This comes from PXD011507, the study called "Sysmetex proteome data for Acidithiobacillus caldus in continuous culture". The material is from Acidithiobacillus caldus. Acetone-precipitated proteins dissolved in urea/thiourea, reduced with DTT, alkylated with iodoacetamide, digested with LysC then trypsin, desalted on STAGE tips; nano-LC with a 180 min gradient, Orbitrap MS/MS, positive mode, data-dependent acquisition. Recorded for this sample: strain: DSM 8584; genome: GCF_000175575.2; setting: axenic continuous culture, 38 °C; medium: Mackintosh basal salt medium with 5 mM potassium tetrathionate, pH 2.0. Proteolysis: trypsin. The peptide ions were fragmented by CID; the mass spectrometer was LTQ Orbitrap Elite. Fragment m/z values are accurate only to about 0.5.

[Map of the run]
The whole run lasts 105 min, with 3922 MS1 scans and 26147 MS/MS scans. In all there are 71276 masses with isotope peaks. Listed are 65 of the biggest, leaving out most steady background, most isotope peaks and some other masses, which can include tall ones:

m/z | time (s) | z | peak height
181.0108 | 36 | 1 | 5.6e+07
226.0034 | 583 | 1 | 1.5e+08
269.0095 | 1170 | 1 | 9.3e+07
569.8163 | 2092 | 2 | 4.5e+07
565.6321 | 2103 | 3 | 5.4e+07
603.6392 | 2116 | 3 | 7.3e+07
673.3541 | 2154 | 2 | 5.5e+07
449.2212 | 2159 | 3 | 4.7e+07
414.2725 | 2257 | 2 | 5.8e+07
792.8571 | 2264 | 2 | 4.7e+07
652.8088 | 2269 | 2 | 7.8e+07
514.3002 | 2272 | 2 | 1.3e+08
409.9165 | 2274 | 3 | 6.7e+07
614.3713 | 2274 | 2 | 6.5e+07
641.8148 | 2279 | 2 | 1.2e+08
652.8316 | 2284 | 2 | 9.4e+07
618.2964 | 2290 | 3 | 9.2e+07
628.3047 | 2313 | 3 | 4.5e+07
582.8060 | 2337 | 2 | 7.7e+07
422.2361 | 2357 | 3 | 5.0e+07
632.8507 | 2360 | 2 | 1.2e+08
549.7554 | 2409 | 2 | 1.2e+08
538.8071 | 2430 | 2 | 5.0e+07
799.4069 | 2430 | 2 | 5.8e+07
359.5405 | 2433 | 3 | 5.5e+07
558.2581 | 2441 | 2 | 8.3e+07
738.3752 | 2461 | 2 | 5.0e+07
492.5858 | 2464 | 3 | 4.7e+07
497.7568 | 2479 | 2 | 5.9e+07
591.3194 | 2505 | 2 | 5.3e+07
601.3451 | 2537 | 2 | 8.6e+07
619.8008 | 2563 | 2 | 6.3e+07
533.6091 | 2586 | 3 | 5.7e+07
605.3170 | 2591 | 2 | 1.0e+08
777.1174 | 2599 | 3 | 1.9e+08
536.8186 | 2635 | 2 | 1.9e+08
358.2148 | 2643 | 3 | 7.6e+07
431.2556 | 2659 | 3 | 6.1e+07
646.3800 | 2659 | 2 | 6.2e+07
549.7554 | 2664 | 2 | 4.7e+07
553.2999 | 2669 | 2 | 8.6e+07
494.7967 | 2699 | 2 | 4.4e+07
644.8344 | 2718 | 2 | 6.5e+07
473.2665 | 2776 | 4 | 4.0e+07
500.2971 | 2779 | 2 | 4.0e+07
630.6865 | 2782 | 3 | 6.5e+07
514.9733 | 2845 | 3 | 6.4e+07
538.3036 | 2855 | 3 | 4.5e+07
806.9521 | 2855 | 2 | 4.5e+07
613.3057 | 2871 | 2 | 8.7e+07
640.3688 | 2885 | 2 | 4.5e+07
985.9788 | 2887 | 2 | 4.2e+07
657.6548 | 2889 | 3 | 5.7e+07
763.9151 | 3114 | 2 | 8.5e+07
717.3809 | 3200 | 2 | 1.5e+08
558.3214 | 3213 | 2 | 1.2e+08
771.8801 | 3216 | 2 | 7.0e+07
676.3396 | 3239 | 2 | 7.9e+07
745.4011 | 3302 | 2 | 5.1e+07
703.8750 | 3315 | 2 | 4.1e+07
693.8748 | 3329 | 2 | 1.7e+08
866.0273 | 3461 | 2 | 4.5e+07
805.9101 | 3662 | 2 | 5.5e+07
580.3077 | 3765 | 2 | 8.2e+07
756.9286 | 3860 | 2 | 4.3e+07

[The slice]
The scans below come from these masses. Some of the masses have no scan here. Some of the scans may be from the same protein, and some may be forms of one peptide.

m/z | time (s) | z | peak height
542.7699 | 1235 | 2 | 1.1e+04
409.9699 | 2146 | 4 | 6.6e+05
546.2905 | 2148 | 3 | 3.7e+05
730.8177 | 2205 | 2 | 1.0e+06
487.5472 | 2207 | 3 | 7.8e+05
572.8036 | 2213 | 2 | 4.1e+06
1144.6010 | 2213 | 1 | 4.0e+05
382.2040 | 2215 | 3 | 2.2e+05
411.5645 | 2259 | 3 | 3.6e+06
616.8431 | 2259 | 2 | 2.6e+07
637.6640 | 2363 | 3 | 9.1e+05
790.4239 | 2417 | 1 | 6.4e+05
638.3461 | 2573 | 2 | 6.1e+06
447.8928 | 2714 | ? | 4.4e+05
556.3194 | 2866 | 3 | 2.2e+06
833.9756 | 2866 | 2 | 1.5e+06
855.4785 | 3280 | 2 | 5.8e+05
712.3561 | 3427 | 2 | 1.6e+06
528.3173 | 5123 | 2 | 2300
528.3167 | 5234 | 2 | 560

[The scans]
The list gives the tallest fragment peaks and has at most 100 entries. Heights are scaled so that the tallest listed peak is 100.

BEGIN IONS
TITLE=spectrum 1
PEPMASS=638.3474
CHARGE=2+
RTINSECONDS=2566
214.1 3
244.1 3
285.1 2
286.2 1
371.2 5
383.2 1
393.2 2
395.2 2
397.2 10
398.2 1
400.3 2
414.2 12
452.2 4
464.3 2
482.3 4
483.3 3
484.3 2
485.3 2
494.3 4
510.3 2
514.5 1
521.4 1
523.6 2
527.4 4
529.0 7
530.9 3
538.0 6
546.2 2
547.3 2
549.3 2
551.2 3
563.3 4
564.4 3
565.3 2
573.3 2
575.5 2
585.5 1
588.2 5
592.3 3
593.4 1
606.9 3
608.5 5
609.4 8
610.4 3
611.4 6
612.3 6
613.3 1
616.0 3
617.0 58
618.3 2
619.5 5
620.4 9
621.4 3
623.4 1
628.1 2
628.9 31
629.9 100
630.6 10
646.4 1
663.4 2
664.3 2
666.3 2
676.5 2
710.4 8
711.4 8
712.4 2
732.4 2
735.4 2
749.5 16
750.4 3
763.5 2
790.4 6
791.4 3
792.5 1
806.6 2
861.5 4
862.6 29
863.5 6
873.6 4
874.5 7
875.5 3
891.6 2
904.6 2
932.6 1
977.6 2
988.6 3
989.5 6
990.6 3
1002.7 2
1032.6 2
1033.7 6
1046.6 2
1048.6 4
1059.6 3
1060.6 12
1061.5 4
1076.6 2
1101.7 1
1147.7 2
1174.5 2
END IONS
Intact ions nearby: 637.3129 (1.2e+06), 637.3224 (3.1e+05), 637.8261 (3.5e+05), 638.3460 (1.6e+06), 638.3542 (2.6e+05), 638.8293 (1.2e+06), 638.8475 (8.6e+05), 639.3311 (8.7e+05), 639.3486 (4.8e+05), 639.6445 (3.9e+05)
ID: (carb)-RVDIPSYQVR - medium, 80%
Source protein: Small ribosomal subunit protein uS4 (rpsD, A0A1E7YQU9), if the peptide is right
Annotated peaks: 397.2 is b3-NH3, 398.2 is b3-NH3 M+1, 414.2 is b3, 527.4 is b4, 628.9 is parent-H2O++, 711.4 is b6, 712.4 is b6 M+1, 749.5 is y6, 750.4 is y6 M+1, 862.6 is y7, 863.5 is y7 M+1, 874.5 is b7, 875.5 is b7 M+1, 1059.6 is y9-NH3

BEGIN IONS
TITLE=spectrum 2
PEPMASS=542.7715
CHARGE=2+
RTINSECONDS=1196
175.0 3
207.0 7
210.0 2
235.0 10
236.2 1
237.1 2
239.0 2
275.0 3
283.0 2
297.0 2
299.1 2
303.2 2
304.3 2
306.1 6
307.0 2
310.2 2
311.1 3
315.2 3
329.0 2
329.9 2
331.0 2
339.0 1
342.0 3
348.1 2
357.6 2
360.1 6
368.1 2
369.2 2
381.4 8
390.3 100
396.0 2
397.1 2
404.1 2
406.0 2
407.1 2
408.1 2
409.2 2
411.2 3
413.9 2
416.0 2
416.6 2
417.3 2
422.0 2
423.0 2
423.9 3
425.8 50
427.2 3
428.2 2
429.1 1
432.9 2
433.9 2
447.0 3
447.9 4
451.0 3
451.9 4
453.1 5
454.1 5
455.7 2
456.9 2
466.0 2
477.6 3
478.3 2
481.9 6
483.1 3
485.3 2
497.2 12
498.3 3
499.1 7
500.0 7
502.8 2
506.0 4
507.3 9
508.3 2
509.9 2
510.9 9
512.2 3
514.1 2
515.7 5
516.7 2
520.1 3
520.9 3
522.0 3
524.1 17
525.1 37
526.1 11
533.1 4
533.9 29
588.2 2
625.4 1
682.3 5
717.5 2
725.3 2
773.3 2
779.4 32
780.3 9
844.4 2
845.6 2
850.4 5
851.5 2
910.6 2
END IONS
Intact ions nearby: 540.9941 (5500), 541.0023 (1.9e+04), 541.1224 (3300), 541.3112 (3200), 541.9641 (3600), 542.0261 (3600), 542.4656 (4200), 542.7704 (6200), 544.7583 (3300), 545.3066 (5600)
ID: AYAPGQHGQR - high, 99%
Source protein: Small ribosomal subunit protein uS4 (rpsD, A0A1E7YQU9)
Annotated peaks: 175.0 is y1, 207.0 is a2, 235.0 is b2, 306.1 is b3, 360.1 is y3, 390.3 is y7++, 425.8 is y8++, 497.2 is y4, 498.3 is y4 M+1, 507.3 is y9++, 533.9 is parent-H2O++, 588.2 is b6, 682.3 is y6, 779.4 is y7, 780.3 is y7 M+1, 850.4 is y8, 851.5 is y8 M+1

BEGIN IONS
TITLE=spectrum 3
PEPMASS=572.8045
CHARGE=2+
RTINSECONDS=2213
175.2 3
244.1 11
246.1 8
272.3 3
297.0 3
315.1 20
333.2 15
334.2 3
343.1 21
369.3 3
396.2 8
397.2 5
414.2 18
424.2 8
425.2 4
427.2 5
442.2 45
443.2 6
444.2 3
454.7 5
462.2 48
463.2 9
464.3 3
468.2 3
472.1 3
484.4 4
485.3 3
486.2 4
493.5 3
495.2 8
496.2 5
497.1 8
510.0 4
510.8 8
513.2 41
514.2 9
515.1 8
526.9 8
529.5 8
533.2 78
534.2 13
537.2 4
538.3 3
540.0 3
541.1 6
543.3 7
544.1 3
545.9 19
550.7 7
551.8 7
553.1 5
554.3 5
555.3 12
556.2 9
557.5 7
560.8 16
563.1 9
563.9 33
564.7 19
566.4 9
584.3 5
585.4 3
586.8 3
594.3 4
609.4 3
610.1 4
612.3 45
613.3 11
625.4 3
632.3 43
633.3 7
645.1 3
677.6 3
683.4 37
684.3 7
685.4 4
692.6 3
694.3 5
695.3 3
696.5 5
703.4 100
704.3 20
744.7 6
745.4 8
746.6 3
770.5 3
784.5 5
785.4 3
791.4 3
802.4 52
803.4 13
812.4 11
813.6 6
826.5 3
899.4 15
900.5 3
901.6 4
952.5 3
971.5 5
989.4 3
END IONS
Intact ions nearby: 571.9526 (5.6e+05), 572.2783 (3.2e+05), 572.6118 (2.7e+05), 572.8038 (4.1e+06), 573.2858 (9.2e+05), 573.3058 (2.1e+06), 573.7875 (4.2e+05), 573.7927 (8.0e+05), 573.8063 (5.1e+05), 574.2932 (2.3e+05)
ID: AGDVVAVAESAR - high, 99%
Source protein: Small ribosomal subunit protein uS4 (rpsD, A0A1E7YQU9)
Annotated peaks: 175.2 is y1, 244.1 is b3, 246.1 is y2, 315.1 is a4 or y3-H2O, 333.2 is y3, 343.1 is b4, 414.2 is a5, 424.2 is b5-H2O, 442.2 is b5, 443.2 is b5 M+1, 462.2 is y4, 463.2 is y4 M+1, 495.2 is b6-H2O, 513.2 is b6, 514.2 is b6 M+1, 533.2 is y5, 534.2 is y5 M+1, 563.9 is parent-H2O++, 584.3 is a7, 594.3 is b7-H2O, 612.3 is b7, 613.3 is b7 M+1, 632.3 is y6, 633.3 is y6 M+1, 683.4 is b8, 684.3 is b8 M+1, 703.4 is y7, 704.3 is y7 M+1, 802.4 is y8, 803.4 is y8 M+1, 812.4 is b9, 813.6 is b9 M+1, 899.4 is b10, 900.5 is b10 M+1, 901.6 is y9, 952.5 is b11-H2O

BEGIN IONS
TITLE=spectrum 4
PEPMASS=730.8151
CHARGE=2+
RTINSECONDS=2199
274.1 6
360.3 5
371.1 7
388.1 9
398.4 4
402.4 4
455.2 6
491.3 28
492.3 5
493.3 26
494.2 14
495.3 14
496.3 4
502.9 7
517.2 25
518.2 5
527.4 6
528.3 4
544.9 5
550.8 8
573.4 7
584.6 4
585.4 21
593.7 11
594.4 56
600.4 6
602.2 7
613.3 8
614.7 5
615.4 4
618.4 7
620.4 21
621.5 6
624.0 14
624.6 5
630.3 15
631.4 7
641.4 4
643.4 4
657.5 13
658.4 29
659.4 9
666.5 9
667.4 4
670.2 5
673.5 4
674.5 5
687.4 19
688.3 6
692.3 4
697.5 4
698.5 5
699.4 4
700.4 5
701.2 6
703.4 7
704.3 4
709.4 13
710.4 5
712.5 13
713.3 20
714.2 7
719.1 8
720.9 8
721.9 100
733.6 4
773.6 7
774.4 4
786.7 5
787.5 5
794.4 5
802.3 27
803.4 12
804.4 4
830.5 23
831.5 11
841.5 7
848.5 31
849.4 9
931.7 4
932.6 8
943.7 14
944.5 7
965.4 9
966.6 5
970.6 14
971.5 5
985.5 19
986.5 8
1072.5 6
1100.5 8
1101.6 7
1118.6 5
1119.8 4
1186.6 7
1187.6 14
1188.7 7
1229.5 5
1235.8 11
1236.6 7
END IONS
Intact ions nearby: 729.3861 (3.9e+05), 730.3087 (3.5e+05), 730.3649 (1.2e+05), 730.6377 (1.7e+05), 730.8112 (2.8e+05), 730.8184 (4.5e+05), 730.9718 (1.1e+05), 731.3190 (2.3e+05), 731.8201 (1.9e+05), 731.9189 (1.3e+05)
ID: SWSDHDLEMQGR - high, 99%
Source protein: Formate dehydrogenase (BAE27_13705, A0A1E7YJQ5)
Annotated peaks: 360.3 is y3, 491.3 is y4, 492.3 is y4 M+1, 493.3 is y8++, 550.8 is y9++, 585.4 is y10-H2O++ or a5, 594.4 is y10++, 613.3 is b5, 620.4 is y5, 621.5 is y5 M+1, 687.4 is y11++, 700.4 is a6, 721.9 is parent-H2O++, 830.5 is y7-H2O, 831.5 is y7-H2O M+1, 841.5 is b7, 848.5 is y7, 849.4 is y7 M+1, 970.6 is b8, 971.5 is b8 M+1, 985.5 is y8, 986.5 is y8 M+1, 1100.5 is y9, 1187.6 is y10, 1188.7 is y10 M+1, 1229.5 is b10

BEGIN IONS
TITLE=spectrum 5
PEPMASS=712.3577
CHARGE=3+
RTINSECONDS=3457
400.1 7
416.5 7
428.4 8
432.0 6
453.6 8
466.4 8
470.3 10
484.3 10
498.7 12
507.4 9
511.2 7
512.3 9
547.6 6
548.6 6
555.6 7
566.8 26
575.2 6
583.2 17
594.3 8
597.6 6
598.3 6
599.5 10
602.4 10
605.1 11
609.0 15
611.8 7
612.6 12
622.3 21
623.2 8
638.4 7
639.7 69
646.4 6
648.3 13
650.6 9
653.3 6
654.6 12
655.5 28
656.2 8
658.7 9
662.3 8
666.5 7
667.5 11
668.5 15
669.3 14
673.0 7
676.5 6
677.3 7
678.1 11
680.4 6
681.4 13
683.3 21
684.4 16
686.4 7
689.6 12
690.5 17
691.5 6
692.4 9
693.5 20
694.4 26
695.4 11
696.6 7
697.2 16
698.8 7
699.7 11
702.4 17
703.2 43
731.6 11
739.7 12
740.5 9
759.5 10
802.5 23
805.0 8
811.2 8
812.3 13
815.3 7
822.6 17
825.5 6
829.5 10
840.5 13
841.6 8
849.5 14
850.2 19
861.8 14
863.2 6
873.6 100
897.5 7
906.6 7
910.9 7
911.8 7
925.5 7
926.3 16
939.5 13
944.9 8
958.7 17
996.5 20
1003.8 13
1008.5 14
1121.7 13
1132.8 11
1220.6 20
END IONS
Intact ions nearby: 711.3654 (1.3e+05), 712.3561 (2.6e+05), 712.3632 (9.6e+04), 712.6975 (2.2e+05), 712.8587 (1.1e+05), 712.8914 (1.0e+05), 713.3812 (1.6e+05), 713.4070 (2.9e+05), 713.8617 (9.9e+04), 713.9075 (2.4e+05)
ID: VRDLIAATYPEFHDFNAR - medium, 80%
Source protein: Formate dehydrogenase (BAE27_13705, A0A1E7YJQ5), if the peptide is right
Annotated peaks: 484.3 is b4, 507.4 is y4, 566.8 is y9++, 622.3 is y5, 623.2 is y5 M+1, 639.7 is y10-H2O++ or y10-NH3++, 648.3 is y10++, 668.5 is b6, 698.8 is y11++, 759.5 is y6, 840.5 is b8, 841.6 is b8 M+1, 906.6 is y7

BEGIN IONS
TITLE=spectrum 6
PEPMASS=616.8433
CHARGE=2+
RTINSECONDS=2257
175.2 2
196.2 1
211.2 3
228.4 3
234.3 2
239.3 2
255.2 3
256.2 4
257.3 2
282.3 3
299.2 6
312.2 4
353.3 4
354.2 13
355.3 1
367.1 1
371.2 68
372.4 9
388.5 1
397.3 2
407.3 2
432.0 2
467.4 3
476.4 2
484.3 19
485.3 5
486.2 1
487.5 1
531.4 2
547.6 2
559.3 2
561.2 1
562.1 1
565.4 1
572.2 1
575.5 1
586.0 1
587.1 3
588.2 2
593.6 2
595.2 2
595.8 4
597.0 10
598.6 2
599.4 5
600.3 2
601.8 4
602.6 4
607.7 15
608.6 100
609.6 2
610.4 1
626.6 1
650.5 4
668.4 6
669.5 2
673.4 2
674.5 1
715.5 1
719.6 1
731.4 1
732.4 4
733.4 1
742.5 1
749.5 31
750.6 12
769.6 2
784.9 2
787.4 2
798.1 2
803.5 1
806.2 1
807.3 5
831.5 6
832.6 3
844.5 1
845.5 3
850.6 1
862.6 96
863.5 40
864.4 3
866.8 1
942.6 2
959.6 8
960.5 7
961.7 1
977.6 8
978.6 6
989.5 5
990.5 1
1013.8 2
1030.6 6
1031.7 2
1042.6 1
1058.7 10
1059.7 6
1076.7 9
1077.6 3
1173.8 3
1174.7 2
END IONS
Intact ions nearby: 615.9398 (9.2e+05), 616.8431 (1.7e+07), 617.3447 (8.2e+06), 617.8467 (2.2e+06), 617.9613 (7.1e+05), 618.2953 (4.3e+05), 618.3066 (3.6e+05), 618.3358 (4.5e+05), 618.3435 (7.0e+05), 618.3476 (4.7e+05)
ID: RVDIPSYQVR - high, 99%
Source protein: Small ribosomal subunit protein uS4 (rpsD, A0A1E7YQU9)
Annotated peaks: 228.4 is a2, 353.3 is b3-H2O, 354.2 is b3-NH3, 355.3 is b3-NH3 M+1, 371.2 is b3, 372.4 is b3 M+1, 467.4 is b4-NH3, 484.3 is b4, 485.3 is b4 M+1, 607.7 is parent-H2O++, 650.5 is b6-H2O, 668.4 is b6, 669.5 is b6 M+1, 732.4 is y6-NH3, 733.4 is y6-NH3 M+1, 749.5 is y6, 750.6 is y6 M+1, 831.5 is b7, 832.6 is b7 M+1, 845.5 is y7-NH3, 862.6 is y7, 863.5 is y7 M+1, 959.6 is b8, 977.6 is y8, 978.6 is y8 M+1, 1030.6 is a9, 1058.7 is b9, 1076.7 is y9, 1077.6 is y9 M+1

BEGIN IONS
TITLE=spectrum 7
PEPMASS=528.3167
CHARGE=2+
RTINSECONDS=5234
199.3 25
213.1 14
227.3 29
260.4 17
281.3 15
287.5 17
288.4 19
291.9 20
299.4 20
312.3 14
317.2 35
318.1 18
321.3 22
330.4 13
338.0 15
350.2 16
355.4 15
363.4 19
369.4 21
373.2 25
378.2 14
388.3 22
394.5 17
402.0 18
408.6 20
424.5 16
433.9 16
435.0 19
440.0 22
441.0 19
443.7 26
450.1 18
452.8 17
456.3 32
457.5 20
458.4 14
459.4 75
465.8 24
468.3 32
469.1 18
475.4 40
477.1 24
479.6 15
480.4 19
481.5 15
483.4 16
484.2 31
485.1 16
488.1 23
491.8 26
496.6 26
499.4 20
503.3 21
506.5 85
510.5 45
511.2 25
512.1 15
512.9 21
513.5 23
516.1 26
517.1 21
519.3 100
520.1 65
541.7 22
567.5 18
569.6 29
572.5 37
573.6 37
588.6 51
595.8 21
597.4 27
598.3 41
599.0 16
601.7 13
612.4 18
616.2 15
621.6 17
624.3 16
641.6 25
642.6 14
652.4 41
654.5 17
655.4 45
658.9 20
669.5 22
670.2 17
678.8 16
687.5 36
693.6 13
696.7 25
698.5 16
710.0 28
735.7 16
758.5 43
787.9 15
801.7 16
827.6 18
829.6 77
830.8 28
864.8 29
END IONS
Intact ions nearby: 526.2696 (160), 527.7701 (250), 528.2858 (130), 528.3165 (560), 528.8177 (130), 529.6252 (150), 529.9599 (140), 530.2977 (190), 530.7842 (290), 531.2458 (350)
ID: ILAAVEAAAAR - high, 99%
Source protein: Small ribosomal subunit protein uS4 (rpsD, A0A1E7YQU9)
Annotated peaks: 199.3 is a2, 227.3 is b2, 317.2 is y3, 369.4 is b4, 388.3 is y4, 459.4 is y5, 468.3 is b5, 519.3 is parent-H2O++, 597.4 is b6, 669.5 is y7-H2O, 687.5 is y7, 758.5 is y8, 829.6 is y9

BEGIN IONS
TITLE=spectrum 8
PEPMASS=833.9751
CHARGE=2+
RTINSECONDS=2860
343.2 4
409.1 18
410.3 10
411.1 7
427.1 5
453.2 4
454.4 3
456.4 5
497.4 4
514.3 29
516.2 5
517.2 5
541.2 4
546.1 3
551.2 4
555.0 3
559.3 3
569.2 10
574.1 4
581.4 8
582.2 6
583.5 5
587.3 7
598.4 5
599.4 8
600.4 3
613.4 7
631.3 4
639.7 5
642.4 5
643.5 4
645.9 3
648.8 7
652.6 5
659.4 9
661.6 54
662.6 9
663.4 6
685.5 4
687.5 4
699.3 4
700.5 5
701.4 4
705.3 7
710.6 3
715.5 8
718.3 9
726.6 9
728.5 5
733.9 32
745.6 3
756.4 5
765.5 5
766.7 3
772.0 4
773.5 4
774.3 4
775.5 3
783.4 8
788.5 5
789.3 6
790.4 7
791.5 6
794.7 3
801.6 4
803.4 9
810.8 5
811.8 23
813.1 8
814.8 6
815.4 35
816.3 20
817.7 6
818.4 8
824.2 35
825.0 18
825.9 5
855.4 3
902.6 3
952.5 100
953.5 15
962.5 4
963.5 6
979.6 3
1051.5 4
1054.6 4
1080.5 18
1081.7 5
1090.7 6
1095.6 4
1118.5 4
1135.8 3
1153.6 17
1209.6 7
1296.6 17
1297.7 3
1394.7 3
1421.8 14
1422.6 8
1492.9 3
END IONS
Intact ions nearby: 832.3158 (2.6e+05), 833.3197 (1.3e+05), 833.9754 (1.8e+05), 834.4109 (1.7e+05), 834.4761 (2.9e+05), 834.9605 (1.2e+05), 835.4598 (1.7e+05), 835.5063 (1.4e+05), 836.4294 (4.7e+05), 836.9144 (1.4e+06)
ID: TVGISEKPELVPLER - high, 99%
Source protein: Formate dehydrogenase (BAE27_13705, A0A1E7YJQ5)
Annotated peaks: 343.2 is a4, 514.3 is y4, 559.3 is a6, 569.2 is b6-H2O, 587.3 is b6, 613.4 is y5, 648.8 is y11++, 715.5 is b7, 733.9 is y13++, 783.4 is y14++, 855.4 is y7, 952.5 is y8, 953.5 is y8 M+1, 1054.6 is b10, 1080.5 is y9, 1081.7 is y9 M+1, 1153.6 is b11, 1209.6 is y10, 1296.6 is y11, 1297.7 is y11 M+1, 1492.9 is b14

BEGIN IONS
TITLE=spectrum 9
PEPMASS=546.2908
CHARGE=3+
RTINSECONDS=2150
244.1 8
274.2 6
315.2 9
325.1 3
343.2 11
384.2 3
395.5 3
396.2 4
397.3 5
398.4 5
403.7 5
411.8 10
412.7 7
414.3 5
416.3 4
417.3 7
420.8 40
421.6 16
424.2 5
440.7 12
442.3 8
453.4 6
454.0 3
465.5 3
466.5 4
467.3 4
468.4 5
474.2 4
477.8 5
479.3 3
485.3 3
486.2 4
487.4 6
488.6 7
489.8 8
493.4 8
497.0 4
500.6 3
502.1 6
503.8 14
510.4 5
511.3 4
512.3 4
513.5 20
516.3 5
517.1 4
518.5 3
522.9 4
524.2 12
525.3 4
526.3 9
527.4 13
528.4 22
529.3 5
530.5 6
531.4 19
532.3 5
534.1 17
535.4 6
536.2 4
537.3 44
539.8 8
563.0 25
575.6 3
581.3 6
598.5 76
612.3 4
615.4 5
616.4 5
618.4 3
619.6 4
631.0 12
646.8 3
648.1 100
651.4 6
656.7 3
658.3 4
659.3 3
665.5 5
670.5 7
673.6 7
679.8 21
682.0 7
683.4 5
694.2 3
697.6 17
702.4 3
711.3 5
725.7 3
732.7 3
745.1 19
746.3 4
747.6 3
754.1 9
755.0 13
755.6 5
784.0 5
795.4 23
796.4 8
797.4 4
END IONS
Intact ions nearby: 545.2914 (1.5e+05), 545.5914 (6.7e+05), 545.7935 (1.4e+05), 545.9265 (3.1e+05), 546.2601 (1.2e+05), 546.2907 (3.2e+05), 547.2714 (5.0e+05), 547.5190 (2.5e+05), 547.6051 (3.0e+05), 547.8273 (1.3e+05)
Compared with scan 3, the neutral mass is about 492.26 Da heavier. The peaks in common include that scan's b3, b4, b5, b7 and b8.
ID: AGDVVAVAESARQHAR - fairly high, 95%
Source protein: Small ribosomal subunit protein uS4 (rpsD, A0A1E7YQU9)
Annotated peaks: 244.1 is b3, 315.2 is a4, 343.2 is b4, 442.3 is b5, 503.8 is y14+++, 513.5 is y9++, 563.0 is y10++, 598.5 is y11++, 612.3 is b7, 648.1 is y12++, 683.4 is b8, 697.6 is y13++, 755.0 is y14++

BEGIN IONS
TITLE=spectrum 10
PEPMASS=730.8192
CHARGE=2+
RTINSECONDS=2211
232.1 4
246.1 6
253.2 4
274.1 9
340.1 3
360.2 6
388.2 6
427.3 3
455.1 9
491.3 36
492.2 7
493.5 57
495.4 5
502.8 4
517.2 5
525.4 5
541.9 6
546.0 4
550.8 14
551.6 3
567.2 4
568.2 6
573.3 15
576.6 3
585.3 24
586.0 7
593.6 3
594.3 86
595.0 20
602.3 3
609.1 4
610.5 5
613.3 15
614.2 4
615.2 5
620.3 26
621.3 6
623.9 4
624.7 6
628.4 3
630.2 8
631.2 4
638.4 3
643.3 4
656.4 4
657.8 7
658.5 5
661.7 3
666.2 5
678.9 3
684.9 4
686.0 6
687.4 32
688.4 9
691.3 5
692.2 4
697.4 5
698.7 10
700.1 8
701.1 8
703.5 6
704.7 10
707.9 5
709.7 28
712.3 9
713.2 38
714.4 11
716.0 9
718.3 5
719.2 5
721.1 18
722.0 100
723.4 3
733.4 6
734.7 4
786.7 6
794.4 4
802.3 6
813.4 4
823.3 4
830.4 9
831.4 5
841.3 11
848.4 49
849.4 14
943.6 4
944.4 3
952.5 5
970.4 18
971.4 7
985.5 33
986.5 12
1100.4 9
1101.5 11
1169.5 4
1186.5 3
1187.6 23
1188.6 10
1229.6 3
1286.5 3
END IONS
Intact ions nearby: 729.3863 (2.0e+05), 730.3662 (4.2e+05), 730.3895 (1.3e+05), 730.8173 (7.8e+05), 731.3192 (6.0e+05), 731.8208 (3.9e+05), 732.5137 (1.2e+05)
Same precursor as scan 4 and at about the same time. The peaks in common include scan 4's y7, y8, y8++, y9, y9++, y10, y10++ and y11++.
ID: SWSDHDLEMQGR - high, 99%
Source protein: Formate dehydrogenase (BAE27_13705, A0A1E7YJQ5)
Annotated peaks: 232.1 is y2, 246.1 is a2, 274.1 is b2, 360.2 is y3, 491.3 is y4, 492.2 is y4 M+1, 493.5 is y8++, 550.8 is y9++, 585.3 is a5, 594.3 is y10++, 602.3 is y5-H2O, 613.3 is b5, 614.2 is b5 M+1, 620.3 is y5, 621.3 is y5 M+1, 687.4 is y11++, 722.0 is parent-H2O++, 733.4 is y6, 813.4 is a7, 823.3 is b7-H2O, 830.4 is y7-H2O, 841.3 is b7, 848.4 is y7, 849.4 is y7 M+1, 970.4 is b8, 971.4 is b8 M+1, 985.5 is y8, 986.5 is y8 M+1, 1100.4 is y9, 1101.5 is b9, 1169.5 is y10-H2O, 1187.6 is y10, 1188.6 is y10 M+1, 1229.6 is b10, 1286.5 is b11

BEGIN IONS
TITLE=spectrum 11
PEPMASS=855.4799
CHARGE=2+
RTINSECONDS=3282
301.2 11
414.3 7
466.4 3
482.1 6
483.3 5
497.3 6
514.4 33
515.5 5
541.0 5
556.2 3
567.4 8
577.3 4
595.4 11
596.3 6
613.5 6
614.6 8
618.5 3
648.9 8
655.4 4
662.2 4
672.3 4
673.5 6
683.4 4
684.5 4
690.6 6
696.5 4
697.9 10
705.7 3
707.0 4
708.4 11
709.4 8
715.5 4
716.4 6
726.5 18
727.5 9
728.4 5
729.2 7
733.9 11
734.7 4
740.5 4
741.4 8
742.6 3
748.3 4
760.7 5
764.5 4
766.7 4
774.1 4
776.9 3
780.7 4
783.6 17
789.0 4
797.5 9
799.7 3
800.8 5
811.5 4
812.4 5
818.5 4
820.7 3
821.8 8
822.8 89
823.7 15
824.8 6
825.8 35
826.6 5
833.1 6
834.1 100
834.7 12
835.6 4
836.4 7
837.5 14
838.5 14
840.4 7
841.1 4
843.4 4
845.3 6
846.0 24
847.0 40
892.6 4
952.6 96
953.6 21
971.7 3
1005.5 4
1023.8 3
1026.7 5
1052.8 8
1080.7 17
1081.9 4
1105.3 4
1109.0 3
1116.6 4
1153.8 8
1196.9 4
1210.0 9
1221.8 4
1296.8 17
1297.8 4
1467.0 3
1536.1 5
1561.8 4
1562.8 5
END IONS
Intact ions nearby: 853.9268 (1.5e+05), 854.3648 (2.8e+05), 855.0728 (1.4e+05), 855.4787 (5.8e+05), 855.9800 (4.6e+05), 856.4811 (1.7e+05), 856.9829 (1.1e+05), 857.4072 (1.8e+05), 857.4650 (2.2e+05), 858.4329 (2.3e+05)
Against scan 8, this peptide measures about 43.01 Da heavier. The peaks in common include that scan's y4, y5, y8, y9, y11, y13++ and y14++.
ID: (carb)-TVGISEKPELVPLER - fairly high, 90%
Source protein: Formate dehydrogenase (BAE27_13705, A0A1E7YJQ5)
Annotated peaks: 301.2 is b3, 414.3 is b4, 497.3 is y4-NH3, 514.4 is y4, 515.5 is y4 M+1, 595.4 is y5-H2O, 613.5 is y5, 708.4 is y6-H2O, 726.5 is y6, 727.5 is y6 M+1, 733.9 is y13++, 740.5 is b7-H2O, 741.4 is b7-NH3, 742.6 is b7-NH3 M+1, 783.6 is y14++, 837.5 is b8-H2O or y7-H2O, 952.6 is y8, 953.6 is y8 M+1, 1080.7 is y9, 1081.9 is y9 M+1, 1296.8 is y11, 1297.8 is y11 M+1, 1467.0 is y13

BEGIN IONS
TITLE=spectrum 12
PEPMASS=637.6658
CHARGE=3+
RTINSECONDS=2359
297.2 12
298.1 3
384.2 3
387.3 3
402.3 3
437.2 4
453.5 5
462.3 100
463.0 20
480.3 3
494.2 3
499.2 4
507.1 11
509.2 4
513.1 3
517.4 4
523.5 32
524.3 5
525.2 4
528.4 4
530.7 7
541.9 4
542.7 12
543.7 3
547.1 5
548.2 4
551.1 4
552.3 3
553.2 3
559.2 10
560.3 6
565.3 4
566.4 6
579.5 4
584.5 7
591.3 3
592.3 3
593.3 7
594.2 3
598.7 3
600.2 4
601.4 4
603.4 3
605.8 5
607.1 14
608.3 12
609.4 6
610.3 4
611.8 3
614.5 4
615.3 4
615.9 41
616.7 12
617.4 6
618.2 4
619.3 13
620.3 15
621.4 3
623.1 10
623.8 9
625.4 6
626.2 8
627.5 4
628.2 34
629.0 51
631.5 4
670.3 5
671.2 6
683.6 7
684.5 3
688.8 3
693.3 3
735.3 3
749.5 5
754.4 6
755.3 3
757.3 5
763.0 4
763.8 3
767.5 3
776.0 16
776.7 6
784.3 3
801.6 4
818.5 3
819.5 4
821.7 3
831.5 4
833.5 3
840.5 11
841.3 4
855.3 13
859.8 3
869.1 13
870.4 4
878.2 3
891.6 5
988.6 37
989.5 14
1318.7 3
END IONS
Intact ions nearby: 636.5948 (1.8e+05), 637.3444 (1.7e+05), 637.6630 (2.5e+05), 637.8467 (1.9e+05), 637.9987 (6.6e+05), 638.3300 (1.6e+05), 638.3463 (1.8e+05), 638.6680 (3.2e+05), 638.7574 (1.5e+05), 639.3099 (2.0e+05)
ID: LTEPLRYDAGSDRYVR - medium, 75%
Source protein: Formate dehydrogenase (BAE27_13705, A0A1E7YJQ5), if the peptide is right
Annotated peaks: 297.2 is y4++, 462.3 is y8++, 523.5 is y13+++, 559.2 is b10++, 869.1 is b15++, 988.6 is b8, 989.5 is b8 M+1, 1318.7 is b12

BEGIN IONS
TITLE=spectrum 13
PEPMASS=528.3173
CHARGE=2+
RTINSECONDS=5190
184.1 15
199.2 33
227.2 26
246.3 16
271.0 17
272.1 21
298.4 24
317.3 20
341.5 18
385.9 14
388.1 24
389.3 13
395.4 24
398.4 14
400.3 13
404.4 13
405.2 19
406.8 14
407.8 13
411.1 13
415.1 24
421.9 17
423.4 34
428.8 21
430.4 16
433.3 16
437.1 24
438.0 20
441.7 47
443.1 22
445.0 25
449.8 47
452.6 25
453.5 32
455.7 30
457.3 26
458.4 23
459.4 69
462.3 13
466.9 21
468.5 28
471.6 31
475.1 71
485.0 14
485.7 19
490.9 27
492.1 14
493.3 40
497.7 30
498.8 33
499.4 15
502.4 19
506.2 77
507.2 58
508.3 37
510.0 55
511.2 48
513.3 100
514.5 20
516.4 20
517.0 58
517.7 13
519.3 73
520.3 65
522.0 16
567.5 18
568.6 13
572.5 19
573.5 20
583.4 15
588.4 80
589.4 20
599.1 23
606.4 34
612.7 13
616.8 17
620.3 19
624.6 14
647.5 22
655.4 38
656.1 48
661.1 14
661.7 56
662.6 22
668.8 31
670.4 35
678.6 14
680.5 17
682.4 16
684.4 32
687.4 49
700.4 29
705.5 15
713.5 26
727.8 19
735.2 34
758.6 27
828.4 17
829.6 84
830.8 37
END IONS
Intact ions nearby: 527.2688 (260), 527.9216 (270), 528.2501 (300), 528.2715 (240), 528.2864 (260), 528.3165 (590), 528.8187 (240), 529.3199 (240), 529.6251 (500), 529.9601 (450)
Same precursor as scan 7. Recurring here: scan 7's b2, b5, y3, y5, y7, y8 and y9.
ID: ILAAVEAAAAR - high, 99%
Source protein: Small ribosomal subunit protein uS4 (rpsD, A0A1E7YQU9)
Annotated peaks: 199.2 is a2, 227.2 is b2, 246.3 is y2, 298.4 is b3, 317.3 is y3, 459.4 is y5, 468.5 is b5, 519.3 is parent-H2O++, 588.4 is y6, 589.4 is y6 M+1, 687.4 is y7, 758.6 is y8, 829.6 is y9, 830.8 is y9 M+1

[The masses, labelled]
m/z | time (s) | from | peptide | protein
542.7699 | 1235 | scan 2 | AYAPGQHGQR | rpsD
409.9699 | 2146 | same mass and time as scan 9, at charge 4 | AGDVVAVAESARQHAR | rpsD
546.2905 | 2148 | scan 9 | AGDVVAVAESARQHAR | rpsD
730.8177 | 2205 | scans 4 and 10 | SWSDHDLEMQGR | Formate dehydrogenase (A0A1E7YJQ5)
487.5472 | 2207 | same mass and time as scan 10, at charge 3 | SWSDHDLEMQGR | Formate dehydrogenase (A0A1E7YJQ5)
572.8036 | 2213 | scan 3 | AGDVVAVAESAR | rpsD
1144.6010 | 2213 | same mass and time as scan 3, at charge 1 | AGDVVAVAESAR | rpsD
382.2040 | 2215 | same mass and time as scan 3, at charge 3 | AGDVVAVAESAR | rpsD
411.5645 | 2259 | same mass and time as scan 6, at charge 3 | RVDIPSYQVR | rpsD
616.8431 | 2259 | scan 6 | RVDIPSYQVR | rpsD
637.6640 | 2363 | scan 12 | LTEPLRYDAGSDRYVR (uncertain) | Formate dehydrogenase (A0A1E7YJQ5), if the peptide is right
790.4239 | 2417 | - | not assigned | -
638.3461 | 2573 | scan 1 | (carb)-RVDIPSYQVR (uncertain) | rpsD, if the peptide is right
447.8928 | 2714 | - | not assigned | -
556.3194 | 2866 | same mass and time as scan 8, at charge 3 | TVGISEKPELVPLER | Formate dehydrogenase (A0A1E7YJQ5)
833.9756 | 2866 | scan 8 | TVGISEKPELVPLER | Formate dehydrogenase (A0A1E7YJQ5)
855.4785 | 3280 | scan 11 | (carb)-TVGISEKPELVPLER | Formate dehydrogenase (A0A1E7YJQ5)
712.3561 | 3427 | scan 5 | VRDLIAATYPEFHDFNAR (uncertain) | Formate dehydrogenase (A0A1E7YJQ5), if the peptide is right
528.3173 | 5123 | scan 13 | ILAAVEAAAAR | rpsD
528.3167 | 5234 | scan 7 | ILAAVEAAAAR | rpsD

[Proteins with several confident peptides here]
- Scans 2, 3, 6, 7, 9 and 13: 5 peptides of Small ribosomal subunit protein uS4 (rpsD, A0A1E7YQU9). These scans cover residues 37-46 and 131-167 of its 208 residues. Scan 1 may belong here too.
- Scans 4, 8, 10 and 11: 2 peptides of Formate dehydrogenase (BAE27_13705, A0A1E7YJQ5). These scans cover residues 101-112 and 416-430 of its 771 residues. Scans 5 and 12 may belong here too.